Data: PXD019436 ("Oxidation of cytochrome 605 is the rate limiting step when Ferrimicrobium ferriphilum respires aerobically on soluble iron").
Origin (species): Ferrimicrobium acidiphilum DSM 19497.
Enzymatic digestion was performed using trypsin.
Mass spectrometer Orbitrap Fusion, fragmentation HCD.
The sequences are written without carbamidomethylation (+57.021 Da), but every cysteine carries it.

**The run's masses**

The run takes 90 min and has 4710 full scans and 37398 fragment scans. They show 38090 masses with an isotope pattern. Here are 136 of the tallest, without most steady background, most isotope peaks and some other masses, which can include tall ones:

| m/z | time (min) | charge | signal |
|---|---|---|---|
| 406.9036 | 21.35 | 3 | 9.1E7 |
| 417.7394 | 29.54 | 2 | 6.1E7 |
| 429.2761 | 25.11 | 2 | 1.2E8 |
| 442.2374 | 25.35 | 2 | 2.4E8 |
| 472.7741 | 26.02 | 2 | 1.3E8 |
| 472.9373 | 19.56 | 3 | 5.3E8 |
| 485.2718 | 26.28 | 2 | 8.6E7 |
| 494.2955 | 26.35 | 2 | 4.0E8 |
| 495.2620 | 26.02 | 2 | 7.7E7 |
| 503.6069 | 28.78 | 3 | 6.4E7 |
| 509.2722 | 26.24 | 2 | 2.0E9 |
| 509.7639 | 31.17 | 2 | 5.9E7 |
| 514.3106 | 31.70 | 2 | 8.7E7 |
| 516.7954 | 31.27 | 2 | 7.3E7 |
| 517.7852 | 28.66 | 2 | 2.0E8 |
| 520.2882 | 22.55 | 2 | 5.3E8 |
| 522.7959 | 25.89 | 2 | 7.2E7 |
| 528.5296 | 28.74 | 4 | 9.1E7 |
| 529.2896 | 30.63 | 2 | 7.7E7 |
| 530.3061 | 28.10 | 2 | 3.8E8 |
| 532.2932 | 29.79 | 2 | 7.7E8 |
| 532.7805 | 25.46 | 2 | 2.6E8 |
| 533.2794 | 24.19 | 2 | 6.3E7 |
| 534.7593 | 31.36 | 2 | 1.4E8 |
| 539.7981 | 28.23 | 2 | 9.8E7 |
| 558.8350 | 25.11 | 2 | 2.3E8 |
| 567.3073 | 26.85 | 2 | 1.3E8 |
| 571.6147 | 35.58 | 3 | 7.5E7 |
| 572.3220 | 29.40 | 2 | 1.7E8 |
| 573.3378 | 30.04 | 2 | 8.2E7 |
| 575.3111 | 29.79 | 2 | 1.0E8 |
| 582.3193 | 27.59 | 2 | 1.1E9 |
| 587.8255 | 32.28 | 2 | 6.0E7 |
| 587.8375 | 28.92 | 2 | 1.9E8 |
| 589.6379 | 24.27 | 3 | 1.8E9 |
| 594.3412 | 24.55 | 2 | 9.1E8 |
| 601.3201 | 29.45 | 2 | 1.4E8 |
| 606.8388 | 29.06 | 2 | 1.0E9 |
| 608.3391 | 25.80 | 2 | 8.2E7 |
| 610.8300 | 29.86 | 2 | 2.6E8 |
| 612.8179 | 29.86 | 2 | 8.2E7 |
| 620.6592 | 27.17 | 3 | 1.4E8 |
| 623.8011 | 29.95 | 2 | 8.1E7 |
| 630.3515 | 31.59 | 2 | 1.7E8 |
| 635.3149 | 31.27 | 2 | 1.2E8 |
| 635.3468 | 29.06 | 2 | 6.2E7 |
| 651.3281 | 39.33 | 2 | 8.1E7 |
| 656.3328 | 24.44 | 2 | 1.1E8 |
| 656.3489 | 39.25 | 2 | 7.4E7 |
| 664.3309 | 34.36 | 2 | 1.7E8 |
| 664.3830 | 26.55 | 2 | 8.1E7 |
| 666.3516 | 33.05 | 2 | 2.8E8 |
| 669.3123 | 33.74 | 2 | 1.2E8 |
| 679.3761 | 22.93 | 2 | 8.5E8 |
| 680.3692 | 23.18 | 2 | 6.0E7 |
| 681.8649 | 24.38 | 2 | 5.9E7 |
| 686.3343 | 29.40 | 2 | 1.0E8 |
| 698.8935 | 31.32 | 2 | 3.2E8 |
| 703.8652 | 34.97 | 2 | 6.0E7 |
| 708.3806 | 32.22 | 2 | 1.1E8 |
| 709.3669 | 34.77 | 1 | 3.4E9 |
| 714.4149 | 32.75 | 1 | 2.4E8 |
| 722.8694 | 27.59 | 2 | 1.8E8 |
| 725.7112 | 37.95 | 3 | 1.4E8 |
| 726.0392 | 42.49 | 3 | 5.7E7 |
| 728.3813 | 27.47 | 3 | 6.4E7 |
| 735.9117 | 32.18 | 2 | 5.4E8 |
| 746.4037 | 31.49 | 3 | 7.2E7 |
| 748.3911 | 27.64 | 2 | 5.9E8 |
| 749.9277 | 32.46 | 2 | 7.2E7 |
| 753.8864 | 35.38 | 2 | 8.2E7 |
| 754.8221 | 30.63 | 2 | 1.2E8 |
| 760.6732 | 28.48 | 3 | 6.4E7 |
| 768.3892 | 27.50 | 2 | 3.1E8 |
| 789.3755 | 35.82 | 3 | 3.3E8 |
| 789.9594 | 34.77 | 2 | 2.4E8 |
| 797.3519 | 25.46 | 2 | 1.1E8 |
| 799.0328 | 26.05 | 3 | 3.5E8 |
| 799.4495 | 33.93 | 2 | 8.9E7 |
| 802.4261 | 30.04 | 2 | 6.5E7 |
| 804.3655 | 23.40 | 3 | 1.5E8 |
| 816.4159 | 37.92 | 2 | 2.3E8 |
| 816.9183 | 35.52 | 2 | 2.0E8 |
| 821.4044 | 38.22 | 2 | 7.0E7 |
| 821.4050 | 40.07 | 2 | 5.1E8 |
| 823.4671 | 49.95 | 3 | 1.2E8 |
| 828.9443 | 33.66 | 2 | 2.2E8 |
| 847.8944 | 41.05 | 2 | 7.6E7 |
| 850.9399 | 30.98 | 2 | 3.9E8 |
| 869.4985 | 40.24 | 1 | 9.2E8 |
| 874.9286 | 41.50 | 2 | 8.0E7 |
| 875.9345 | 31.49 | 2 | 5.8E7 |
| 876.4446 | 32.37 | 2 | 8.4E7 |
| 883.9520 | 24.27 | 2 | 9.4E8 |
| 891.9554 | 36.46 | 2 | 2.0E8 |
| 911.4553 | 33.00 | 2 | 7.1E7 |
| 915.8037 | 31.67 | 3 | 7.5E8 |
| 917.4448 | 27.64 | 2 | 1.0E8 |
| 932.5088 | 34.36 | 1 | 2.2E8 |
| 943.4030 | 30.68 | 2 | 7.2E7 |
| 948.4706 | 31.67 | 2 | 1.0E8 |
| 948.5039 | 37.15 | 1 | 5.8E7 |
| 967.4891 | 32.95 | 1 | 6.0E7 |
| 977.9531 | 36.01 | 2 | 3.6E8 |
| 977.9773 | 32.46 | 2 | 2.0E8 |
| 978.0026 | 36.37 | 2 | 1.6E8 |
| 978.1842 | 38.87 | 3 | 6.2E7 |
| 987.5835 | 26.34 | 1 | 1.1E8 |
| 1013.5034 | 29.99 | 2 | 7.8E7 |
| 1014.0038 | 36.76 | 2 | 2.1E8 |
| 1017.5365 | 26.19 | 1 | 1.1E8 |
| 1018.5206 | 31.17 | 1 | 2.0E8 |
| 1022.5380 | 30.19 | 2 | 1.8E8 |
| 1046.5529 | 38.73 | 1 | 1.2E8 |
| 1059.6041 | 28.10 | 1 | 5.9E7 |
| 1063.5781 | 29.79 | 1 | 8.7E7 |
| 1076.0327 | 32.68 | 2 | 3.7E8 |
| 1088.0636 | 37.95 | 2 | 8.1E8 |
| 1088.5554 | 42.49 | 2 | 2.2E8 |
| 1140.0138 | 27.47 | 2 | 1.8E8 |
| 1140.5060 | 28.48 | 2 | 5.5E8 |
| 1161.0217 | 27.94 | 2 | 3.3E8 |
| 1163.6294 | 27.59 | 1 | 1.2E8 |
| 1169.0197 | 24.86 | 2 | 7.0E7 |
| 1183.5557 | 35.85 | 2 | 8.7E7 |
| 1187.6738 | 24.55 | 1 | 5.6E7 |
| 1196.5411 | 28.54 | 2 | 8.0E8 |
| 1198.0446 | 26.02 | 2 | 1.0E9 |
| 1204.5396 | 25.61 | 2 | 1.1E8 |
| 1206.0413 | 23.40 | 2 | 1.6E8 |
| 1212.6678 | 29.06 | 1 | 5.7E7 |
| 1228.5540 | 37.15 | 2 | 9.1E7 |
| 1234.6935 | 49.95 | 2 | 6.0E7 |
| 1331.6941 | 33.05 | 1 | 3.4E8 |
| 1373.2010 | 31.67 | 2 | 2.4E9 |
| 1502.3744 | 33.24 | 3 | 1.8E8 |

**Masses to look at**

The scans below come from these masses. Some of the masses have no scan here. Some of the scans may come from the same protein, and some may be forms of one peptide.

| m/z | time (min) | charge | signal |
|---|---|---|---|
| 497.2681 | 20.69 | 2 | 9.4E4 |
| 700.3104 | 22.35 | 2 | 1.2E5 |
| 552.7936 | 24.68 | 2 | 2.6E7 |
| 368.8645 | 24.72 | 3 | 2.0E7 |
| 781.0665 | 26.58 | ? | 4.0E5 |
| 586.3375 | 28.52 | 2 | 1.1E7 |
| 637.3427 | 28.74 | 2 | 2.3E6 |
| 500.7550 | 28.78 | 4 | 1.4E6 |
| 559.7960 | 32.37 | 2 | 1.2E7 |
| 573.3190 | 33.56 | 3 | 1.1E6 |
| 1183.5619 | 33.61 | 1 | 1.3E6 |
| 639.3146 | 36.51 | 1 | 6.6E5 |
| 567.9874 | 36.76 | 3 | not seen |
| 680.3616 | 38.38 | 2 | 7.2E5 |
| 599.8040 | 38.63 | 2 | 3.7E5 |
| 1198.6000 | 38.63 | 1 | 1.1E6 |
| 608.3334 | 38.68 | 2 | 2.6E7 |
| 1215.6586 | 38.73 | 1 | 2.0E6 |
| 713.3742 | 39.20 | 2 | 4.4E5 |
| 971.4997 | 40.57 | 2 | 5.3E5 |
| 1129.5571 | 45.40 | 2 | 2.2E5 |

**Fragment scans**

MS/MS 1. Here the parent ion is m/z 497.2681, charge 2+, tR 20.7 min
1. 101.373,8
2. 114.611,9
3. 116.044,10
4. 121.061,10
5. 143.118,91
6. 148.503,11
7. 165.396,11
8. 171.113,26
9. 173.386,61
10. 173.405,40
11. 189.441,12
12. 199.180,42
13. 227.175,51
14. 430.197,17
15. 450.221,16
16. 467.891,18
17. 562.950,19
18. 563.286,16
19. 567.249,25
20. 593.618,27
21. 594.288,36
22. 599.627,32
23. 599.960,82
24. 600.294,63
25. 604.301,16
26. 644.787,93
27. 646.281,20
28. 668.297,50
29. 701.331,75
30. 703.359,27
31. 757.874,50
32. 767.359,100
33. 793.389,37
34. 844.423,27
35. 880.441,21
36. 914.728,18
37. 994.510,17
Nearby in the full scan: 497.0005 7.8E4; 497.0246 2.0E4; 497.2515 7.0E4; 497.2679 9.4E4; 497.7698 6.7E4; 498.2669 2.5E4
Fragment ions: y5 567.249, y6 668.297, y7 767.359, y8 880.441, b2 227.175, y7-CH4SO 703.359, a2 199.180
Match: ILVTGDM[+15.9949]TK
ID confidence: almost certain
Lower-ranked matches: -
From: SCP-2 sterol transfer family protein (FEAC_06180, A0A0D8FW49)

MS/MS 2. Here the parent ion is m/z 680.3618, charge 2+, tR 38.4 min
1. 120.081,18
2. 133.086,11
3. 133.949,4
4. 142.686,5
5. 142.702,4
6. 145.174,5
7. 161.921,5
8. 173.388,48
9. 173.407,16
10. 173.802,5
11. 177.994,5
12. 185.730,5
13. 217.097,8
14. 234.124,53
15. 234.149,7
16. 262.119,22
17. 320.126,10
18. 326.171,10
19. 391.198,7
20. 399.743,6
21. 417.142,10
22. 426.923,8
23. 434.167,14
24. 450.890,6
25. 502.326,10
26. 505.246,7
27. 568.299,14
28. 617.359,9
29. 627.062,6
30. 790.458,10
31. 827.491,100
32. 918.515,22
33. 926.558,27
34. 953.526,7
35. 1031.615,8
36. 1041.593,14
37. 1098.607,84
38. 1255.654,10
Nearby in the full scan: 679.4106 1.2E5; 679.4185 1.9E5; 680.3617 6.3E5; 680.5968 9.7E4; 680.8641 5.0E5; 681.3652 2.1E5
Fragment ions: y4 502.326, y5 617.359, y7 827.491, y8 926.558, y9 1041.593, y10 1098.607, b2 262.119, b4 434.167, b4-NH3 417.142, a2 234.124, internal FGD 320.126, internal PLN[+0.9840] 326.171, internal PLN[+0.9840]IE 568.299, imm. F 120.081
Match: NFGDVPLN[+0.9840]IELK
ID confidence: almost certain
Lower-ranked matches: -
From: Inositol-3-phosphate synthase (ino1, A0A0D8FT57)

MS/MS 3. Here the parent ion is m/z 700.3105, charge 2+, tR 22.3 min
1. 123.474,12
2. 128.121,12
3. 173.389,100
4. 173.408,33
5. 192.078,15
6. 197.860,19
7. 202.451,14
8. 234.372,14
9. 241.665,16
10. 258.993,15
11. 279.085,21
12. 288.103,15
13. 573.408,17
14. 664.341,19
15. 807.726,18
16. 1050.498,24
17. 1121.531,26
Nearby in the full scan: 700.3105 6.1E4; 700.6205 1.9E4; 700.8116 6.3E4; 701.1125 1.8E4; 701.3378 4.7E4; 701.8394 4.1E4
Fragment ions: y6 664.341, y10 1050.498, y11 1121.531, b2 279.085
Match: MM[+15.9949]ANSNAASISMR
ID confidence: about even
Lower-ranked matches: M[+15.9949]MANSNAASISMR - about even
From: 3-oxoacyl-[acyl-carrier-protein] synthase 2 (fabF2, A0A0D8FRM2)

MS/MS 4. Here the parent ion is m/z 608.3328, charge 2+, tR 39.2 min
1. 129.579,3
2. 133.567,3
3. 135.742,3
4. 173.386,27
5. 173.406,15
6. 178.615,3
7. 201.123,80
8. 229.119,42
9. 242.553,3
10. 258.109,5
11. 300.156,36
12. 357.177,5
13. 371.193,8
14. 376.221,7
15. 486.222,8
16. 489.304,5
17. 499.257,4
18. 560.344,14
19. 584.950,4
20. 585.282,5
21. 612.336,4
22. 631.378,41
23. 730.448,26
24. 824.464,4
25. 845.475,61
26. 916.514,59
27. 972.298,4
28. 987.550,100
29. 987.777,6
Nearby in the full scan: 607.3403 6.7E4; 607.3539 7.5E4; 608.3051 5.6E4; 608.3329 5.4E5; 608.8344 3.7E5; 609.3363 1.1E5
Fragment ions: y4 376.221, y5 489.304, y6 560.344, y7 631.378, y8 730.448, y9 845.475, y10 916.514, y11 987.550, b2 229.119, b3 300.156, b4 371.193, b5 486.222, a2 201.123, internal AAD 258.109, internal AADV 357.177
Match: DIAADVAAITGAK
ID confidence: almost certain
Lower-ranked matches: -
From: GTP cyclohydrolase 1 (folE, A0A0D8FV45)

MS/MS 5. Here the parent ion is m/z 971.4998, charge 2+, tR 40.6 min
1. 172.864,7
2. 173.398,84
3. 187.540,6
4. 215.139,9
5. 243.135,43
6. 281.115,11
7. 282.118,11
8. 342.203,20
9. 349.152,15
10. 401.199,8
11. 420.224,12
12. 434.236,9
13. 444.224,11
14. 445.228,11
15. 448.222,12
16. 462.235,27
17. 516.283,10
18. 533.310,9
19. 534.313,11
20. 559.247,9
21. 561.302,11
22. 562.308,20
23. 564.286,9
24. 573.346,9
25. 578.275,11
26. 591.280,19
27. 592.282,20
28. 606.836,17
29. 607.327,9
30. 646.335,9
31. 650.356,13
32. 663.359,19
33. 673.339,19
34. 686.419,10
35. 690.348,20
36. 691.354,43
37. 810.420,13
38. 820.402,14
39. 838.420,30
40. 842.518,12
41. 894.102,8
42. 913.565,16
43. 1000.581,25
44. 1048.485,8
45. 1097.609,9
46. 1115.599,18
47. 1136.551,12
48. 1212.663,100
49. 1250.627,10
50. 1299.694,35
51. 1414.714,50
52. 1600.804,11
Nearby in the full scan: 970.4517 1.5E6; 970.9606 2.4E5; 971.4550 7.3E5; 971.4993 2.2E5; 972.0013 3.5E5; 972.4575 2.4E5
Fragment ions: y5 573.346, y6 686.419, y8 842.518, y10 1000.581, y11 1115.599, y12 1212.663, y12^2+ 606.836, y13 1299.694, y13^2+ 650.356, y14 1414.714, y15 1600.804, b2 243.135, b3 342.203, y11-H2O 1097.609, a2 215.139
Match: LEVWDSPN[+0.9840]SAGVIIDAVR
ID confidence: almost certain
Lower-ranked matches: -
From: Inositol-3-phosphate synthase (ino1, A0A0D8FT57)

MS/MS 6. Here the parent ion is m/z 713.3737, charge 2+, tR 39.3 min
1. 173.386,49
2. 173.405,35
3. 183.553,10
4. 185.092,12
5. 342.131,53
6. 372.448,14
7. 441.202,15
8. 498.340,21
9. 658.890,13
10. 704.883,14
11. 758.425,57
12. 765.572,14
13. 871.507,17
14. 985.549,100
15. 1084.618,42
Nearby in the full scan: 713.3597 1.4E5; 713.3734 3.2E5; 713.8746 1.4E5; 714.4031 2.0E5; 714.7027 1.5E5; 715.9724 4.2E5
Fragment ions: y4 498.340, y6 758.425, y7 871.507, y8 985.549, y9 1084.618, b3 342.131, b4 441.202, a2 185.092
Match: DPEVNLMEPLIR
ID confidence: highly likely
Lower-ranked matches: -
From: Methylmalonyl-CoA mutase large subunit (mutB, A0A0D8FW88)

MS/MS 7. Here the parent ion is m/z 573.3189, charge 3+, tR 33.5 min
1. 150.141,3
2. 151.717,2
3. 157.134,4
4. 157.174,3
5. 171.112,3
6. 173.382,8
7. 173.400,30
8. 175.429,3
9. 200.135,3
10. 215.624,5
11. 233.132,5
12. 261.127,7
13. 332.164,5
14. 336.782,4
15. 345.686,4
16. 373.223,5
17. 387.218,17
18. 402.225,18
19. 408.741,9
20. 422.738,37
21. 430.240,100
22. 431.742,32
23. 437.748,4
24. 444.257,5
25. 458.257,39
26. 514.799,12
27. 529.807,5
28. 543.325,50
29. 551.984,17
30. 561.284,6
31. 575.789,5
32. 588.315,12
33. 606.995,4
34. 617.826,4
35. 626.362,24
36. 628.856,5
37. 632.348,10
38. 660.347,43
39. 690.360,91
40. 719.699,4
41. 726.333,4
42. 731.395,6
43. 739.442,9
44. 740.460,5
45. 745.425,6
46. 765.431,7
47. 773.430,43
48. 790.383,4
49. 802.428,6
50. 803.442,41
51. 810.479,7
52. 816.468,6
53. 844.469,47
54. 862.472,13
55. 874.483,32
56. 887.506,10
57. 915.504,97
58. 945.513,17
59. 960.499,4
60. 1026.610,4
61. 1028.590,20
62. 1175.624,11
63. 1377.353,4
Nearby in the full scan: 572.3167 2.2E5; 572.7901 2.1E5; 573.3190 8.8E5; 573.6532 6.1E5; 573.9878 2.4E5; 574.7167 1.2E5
Fragment ions: y4 430.240, y4^2+ 215.624, y5 543.325, y6 690.360, y6^2+ 345.686, y7 803.442, y7^2+ 402.225, y8 874.483, y8^2+ 437.748, y9 945.513, y10^2+ 529.807, b5 561.284, b6 660.347, b7 773.430, b7^2+ 387.218, b8 844.469, b8^2+ 422.738, b9 915.504, b9^2+ 458.257, b10 1028.590, b10^2+ 514.799, b11 1175.624, b11^2+ 588.315, y6-CH4SO 626.362, y7-CH4SO 739.442, y8-CH4SO 810.479, a6 632.348, a8 816.468, a9 887.506, precursor-CH4SO^3+ 551.984, internal IM[+15.9949]-CO 233.132, internal IM[+15.9949] 261.127, internal AIM[+15.9949] 332.164
Match: YRPSGVLAAIM[+15.9949]LPSAR
ID confidence: almost certain
Lower-ranked matches: -
From: Uncharacterized protein (FEAC_15850, A0A0D8FU46)

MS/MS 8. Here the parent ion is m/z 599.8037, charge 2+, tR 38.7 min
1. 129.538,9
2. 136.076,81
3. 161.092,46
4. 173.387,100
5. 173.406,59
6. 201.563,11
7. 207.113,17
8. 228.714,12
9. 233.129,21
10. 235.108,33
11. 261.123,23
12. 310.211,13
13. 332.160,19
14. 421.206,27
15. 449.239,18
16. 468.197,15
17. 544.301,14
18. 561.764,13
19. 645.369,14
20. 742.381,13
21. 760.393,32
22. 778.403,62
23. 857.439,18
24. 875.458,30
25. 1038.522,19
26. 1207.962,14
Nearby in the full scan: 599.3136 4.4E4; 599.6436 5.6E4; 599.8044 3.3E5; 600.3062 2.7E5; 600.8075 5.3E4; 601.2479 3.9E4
Fragment ions: y2 161.092, y4 421.206, b2 235.108, b4 449.239, b7 778.403, b8 875.458, b9 1038.522, b6-H2O 645.369, b7-H2O 760.393, b8-H2O 857.439, a2 207.113, internal PY-CO 233.129, internal PY 261.123, internal PYA 332.160, imm. Y 136.076
Match: YALTLTDPYAA
ID confidence: almost certain
Lower-ranked matches: -
From: Ureidoglycolate lyase (FEAC_00460, A0A0D8FY25)

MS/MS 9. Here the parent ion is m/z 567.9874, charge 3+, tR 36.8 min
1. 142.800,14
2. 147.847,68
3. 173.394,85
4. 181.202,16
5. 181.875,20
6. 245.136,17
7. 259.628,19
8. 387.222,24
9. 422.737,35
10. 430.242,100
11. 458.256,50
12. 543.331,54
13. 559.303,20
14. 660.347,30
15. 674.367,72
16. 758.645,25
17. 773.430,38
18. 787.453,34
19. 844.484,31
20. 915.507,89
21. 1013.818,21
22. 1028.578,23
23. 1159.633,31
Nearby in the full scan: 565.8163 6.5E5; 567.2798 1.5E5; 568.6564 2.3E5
Compared with scan 7, the neutral mass is about 15.99 Da lighter. The peaks in common include scan 7's b7^2+, b8, b8^2+, b9, b9^2+, b10, y4 and y5. Shifted by that mass: that scan's b11 to 1159.633, y6 to 674.367, y7 to 787.453.
Fragment ions: y4 430.242, y5 543.331, y6 674.367, y7 787.453, b6 660.347, b7 773.430, b7^2+ 387.222, b8 844.484, b8^2+ 422.737, b9 915.507, b9^2+ 458.256, b10 1028.578, b11 1159.633
Match: YRPSGVLAAIMLPSAR
ID confidence: highly likely
Lower-ranked matches: -
From: Uncharacterized protein (FEAC_15850, A0A0D8FU46)

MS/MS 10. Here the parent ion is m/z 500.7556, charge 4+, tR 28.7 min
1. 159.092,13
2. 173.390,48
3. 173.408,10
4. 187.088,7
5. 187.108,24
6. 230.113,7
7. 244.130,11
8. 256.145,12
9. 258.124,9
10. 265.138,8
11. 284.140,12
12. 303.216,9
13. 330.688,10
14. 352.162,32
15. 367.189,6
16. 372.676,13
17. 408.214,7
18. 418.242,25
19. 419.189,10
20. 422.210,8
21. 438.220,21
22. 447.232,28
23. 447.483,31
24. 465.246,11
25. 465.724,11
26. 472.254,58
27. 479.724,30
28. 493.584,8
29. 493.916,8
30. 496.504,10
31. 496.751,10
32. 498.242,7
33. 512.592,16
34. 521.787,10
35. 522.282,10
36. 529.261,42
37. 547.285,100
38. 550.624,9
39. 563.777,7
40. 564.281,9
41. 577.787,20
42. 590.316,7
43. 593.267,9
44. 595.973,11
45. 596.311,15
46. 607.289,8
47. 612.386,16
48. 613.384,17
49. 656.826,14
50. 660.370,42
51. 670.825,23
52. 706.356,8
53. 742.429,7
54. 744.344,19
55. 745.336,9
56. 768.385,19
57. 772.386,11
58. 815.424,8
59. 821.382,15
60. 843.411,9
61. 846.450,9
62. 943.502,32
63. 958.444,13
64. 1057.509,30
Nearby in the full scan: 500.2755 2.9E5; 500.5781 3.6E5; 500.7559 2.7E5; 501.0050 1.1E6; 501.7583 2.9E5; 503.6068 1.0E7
Fragment ions: y2 303.216, y3 418.242, y4 547.285, y5 660.370, y5^2+ 330.688, y6 846.450, y7 943.502, y7^2+ 472.254, y8^2+ 521.787, y9^2+ 590.316, y12^3+ 493.584, y13^2+ 768.385, y13^3+ 512.592, y15^3+ 595.973, b3 352.162, b4 465.246, b7 706.356, b8 821.382, b9 958.444, b9^2+ 479.724, b10 1057.509, b10^2+ 529.261, b11^2+ 577.787, b12^2+ 670.825, y4-H2O^2+ 265.138, b4-H2O 447.232, a2 187.108, precursor-NH3^4+ 496.504, internal PW-CO 256.145, internal PW 284.140, imm. W 159.092, y12^3+ iso1 493.916, precursor-NH3^4+ iso1 496.751, y15^3+ iso1 596.311
Match: DVHIGPSDHVPWLEDRK
ID confidence: almost certain
Lower-ranked matches: -
From: Inositol-3-phosphate synthase (ino1, A0A0D8FT57)

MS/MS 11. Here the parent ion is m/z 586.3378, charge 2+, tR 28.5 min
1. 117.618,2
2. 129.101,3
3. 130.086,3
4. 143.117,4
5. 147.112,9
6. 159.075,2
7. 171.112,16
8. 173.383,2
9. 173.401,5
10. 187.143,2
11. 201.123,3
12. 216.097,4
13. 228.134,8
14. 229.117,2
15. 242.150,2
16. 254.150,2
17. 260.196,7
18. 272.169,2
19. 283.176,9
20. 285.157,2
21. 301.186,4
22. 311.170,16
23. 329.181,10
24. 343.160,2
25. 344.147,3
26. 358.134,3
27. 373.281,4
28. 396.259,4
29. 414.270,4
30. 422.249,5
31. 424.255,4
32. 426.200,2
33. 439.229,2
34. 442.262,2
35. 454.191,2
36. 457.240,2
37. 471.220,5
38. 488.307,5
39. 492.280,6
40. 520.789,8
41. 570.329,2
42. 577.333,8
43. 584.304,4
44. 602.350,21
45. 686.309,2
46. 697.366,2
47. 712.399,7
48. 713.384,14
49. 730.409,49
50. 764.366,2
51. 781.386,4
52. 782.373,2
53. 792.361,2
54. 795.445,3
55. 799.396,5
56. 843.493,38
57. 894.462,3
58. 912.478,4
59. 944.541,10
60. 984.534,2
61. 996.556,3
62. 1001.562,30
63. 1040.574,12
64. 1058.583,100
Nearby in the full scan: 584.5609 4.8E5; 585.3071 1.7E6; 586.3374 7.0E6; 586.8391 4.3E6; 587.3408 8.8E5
Fragment ions: y1 147.112, y2 260.196, y3 373.281, y4 488.307, y5 602.350, y6 730.409, y7 843.493, y7^2+ 422.249, y8 944.541, y9 1001.562, y10 1058.583, b2 171.112, b3 228.134, b4 329.181, b5 442.262, b6 570.329, b8 799.396, b9 912.478, y1-H2O 129.101, y1-NH3 130.086, y6-H2O 712.399, y6-NH3 713.384, y9-NH3 984.534, y9-H2O^2+ 492.280, y10-H2O 1040.574, y10-H2O^2+ 520.789, b4-H2O 311.170, b5-H2O 424.255, b8-H2O 781.386, b8-NH3 782.373, b9-H2O 894.462, a2 143.117, a4 301.186, a5 414.270, precursor-H2O^2+ 577.333, internal GT 159.075, internal DI-CO 201.123, internal GGT 216.097, internal DI 229.117, internal IQ 242.150, internal NDI 343.160, internal QND 358.134, internal TIQN 457.240, internal IQND 471.220
Match: IGGTIQNDILK
ID confidence: about even
Lower-ranked matches: LGGTLQNDILK - about even
From: Methylmalonyl-CoA mutase large subunit (mutB, A0A0D8FW88)

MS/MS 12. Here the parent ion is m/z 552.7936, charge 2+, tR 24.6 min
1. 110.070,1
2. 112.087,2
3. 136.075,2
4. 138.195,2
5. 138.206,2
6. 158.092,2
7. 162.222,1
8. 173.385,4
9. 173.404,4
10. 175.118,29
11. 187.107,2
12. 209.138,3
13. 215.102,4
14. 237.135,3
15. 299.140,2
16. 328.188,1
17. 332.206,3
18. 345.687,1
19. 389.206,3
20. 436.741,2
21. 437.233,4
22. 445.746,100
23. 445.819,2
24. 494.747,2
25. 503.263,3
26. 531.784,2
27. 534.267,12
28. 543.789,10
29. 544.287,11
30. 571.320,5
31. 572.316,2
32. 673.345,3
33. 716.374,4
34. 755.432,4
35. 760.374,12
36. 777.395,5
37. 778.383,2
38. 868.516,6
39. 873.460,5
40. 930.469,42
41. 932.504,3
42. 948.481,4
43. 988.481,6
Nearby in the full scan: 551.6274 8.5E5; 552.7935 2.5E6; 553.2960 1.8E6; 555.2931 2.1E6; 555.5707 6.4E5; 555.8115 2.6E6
Fragment ions: y1 175.118, y4 534.267, y5^2+ 345.687, y6 777.395, y6^2+ 389.206, y7^2+ 445.746, y8^2+ 503.263, b2 215.102, b3 328.188, b5 571.320, b8 930.469, y1-NH3 158.092, y5-NH3 673.345, y6-NH3 760.374, y7-NH3 873.460, y7-H2O^2+ 436.741, y7-NH3^2+ 437.233, y8-NH3 988.481, y8-NH3^2+ 494.747, a2 187.107, precursor-H2O^2+ 543.789, precursor-NH3^2+ 544.287, imm. R-NH3 112.087
Match: VDISRPFDR
ID confidence: almost certain
Lower-ranked matches: -
From: 3-oxoacyl-[acyl-carrier-protein] synthase 2 (fabF2, A0A0D8FRM2)

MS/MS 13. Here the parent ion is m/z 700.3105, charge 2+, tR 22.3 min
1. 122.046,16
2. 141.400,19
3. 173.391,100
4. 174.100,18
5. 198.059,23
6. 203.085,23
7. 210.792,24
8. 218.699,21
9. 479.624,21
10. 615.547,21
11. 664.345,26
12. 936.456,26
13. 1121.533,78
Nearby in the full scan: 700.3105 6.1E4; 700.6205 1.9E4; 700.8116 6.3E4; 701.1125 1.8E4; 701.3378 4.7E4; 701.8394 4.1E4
Fragment ions: y6 664.345, y9 936.456, y11 1121.533
Match: MM[+15.9949]ANSNAASISMR
ID confidence: about even
Lower-ranked matches: M[+15.9949]MANSNAASISMR - less likely
From: 3-oxoacyl-[acyl-carrier-protein] synthase 2 (fabF2, A0A0D8FRM2)

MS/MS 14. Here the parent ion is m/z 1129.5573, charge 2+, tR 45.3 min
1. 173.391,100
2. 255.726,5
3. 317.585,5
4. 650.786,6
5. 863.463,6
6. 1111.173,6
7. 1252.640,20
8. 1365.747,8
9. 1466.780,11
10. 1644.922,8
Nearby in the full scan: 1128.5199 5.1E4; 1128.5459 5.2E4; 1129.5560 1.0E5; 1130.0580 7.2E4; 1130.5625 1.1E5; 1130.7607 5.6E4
Fragment ions: y12 1252.640, y13 1365.747, y14 1466.780
Match: ADISEFETIDAGEAILYATTK
ID confidence: about even
Lower-ranked matches: -
From: Ureidoglycolate lyase (FEAC_00460, A0A0D8FY25), if the peptide is right

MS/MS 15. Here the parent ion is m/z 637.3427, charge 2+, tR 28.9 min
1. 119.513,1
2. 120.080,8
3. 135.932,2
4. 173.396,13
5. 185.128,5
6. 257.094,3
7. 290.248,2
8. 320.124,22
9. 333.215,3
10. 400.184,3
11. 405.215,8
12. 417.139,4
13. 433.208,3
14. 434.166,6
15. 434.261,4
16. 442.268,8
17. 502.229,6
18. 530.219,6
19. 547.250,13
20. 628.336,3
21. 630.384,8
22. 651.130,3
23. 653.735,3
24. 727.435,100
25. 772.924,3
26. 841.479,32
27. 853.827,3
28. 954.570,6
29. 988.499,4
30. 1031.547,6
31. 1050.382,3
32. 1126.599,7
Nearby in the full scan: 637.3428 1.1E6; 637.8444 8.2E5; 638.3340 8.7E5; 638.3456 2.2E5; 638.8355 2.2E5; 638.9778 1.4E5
Fragment ions: y3 333.215, y4 434.261, y6 630.384, y7 727.435, y8 841.479, y9 954.570, y11 1126.599, b3 320.124, b4 433.208, b5 547.250, b5-NH3 530.219, a4 405.215, precursor-H2O^2+ 628.336, internal GDLN 400.184, imm. F 120.080
Match: FGDLNPPVTSVK
ID confidence: almost certain
Lower-ranked matches: -
From: 3-oxoacyl-[acyl-carrier-protein] synthase 2 (fabF2, A0A0D8FRM2)

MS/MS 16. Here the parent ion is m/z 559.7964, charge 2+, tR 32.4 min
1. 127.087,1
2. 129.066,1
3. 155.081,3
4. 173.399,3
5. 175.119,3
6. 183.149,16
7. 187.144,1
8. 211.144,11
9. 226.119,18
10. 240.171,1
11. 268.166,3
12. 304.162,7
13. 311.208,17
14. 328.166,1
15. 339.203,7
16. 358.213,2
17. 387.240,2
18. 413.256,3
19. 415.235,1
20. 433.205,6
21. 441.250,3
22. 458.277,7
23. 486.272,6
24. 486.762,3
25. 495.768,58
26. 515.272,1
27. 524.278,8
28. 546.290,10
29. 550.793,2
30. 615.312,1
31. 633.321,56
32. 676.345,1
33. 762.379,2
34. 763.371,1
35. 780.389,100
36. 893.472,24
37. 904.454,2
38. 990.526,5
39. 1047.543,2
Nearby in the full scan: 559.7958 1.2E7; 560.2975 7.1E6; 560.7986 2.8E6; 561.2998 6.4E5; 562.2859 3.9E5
Fragment ions: y1 175.119, y2 304.162, y3 433.205, y4 546.290, y5 633.321, y6 780.389, y7 893.472, y8 990.526, y8^2+ 495.768, y9 1047.543, y9^2+ 524.278, b2 129.066, b3 226.119, b4 339.203, b5 486.272, y5-H2O 615.312, y6-H2O 762.379, y6-NH3 763.371, y8-H2O^2+ 486.762, y9-H2O^2+ 515.272, a4 311.208, a5 458.277, precursor-H2O^2+ 550.793, internal GP-CO 127.087, internal GP 155.081, internal PL-CO 183.149, internal PL 211.144, internal GPL 268.166, internal PLF 358.213, internal GPLF 415.235
Match: AGPLFSLEER
ID confidence: almost certain
Lower-ranked matches: -
From: Phosphopantetheine adenylyltransferase (coaD, A0A0D8FVQ4)

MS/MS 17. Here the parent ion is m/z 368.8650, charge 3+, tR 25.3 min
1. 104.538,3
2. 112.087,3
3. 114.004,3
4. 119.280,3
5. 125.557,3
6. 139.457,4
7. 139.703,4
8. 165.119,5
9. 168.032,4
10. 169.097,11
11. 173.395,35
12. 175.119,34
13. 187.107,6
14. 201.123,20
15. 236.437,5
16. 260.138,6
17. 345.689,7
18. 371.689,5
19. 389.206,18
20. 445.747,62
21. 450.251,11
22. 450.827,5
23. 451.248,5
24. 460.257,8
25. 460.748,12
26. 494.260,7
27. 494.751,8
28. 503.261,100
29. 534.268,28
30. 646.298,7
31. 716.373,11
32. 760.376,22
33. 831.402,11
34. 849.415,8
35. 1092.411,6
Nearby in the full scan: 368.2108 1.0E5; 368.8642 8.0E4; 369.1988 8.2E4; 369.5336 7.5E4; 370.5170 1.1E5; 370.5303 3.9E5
Same neutral mass as scan 12, in a different charge state. The peaks in common include scan 12's y1, y4, y5^2+, y6^2+, y7^2+ and y8^2+.
Fragment ions: y1 175.119, y4 534.268, y5^2+ 345.689, y6^2+ 389.206, y7^2+ 445.747, y8^2+ 503.261, y6-NH3 760.376, y8-H2O^2+ 494.260, y8-NH3^2+ 494.751, a2 187.107, internal IS 201.123, imm. R-NH3 112.087
Match: VDISRPFDR
ID confidence: almost certain
Lower-ranked matches: -
From: 3-oxoacyl-[acyl-carrier-protein] synthase 2 (fabF2, A0A0D8FRM2)

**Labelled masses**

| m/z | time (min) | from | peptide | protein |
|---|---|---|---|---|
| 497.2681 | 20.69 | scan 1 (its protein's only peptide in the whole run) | ILVTGDM[+15.9949]TK | SCP-2 sterol transfer family protein (A0A0D8FW49) (rests on one peptide) |
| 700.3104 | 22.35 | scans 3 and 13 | MM[+15.9949]ANSNAASISMR (site uncertain) | fabF2 |
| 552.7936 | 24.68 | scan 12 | VDISRPFDR | fabF2 |
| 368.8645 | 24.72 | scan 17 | VDISRPFDR | fabF2 |
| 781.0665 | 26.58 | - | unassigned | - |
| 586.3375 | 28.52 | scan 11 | IGGTIQNDILK (I or L uncertain) | mutB |
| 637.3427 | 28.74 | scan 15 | FGDLNPPVTSVK | fabF2 |
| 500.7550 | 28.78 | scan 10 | DVHIGPSDHVPWLEDRK | ino1 |
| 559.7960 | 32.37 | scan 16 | AGPLFSLEER | coaD |
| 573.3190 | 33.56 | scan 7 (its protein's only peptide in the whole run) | YRPSGVLAAIM[+15.9949]LPSAR | Uncharacterized protein (A0A0D8FU46) (rests on one peptide) |
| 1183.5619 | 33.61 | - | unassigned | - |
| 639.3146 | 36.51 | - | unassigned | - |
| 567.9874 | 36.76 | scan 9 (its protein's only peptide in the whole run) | YRPSGVLAAIMLPSAR | Uncharacterized protein (A0A0D8FU46) (rests on one peptide) |
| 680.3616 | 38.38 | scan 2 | NFGDVPLN[+0.9840]IELK | ino1 |
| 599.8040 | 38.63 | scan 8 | YALTLTDPYAA | Ureidoglycolate lyase (A0A0D8FY25) |
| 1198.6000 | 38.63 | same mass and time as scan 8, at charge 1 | YALTLTDPYAA | Ureidoglycolate lyase (A0A0D8FY25) |
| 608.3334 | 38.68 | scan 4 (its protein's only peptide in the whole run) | DIAADVAAITGAK | folE (rests on one peptide) |
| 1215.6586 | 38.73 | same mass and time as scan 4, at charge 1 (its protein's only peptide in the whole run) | DIAADVAAITGAK | folE (rests on one peptide) |
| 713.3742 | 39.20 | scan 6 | DPEVNLMEPLIR | mutB |
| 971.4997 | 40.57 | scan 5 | LEVWDSPN[+0.9840]SAGVIIDAVR | ino1 |
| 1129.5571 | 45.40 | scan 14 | ADISEFETIDAGEAILYATTK (uncertain) | Ureidoglycolate lyase (A0A0D8FY25), if the peptide is right |

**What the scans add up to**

- Scans 2, 5 and 10: 3 peptides of Inositol-3-phosphate synthase (ino1, A0A0D8FT57). These scans cover residues 256-272 and 282-311 of its 357 residues.
- Scans 3, 12, 13, 15 and 17: 3 peptides of 3-oxoacyl-[acyl-carrier-protein] synthase 2 (fabF2, A0A0D8FRM2). These scans cover residues 131-143, 205-213 and 311-322 of its 400 residues.
- Scans 6 and 11: 2 peptides of Methylmalonyl-CoA mutase large subunit (mutB, A0A0D8FW88). These scans cover residues 179-189 and 514-525 of its 552 residues.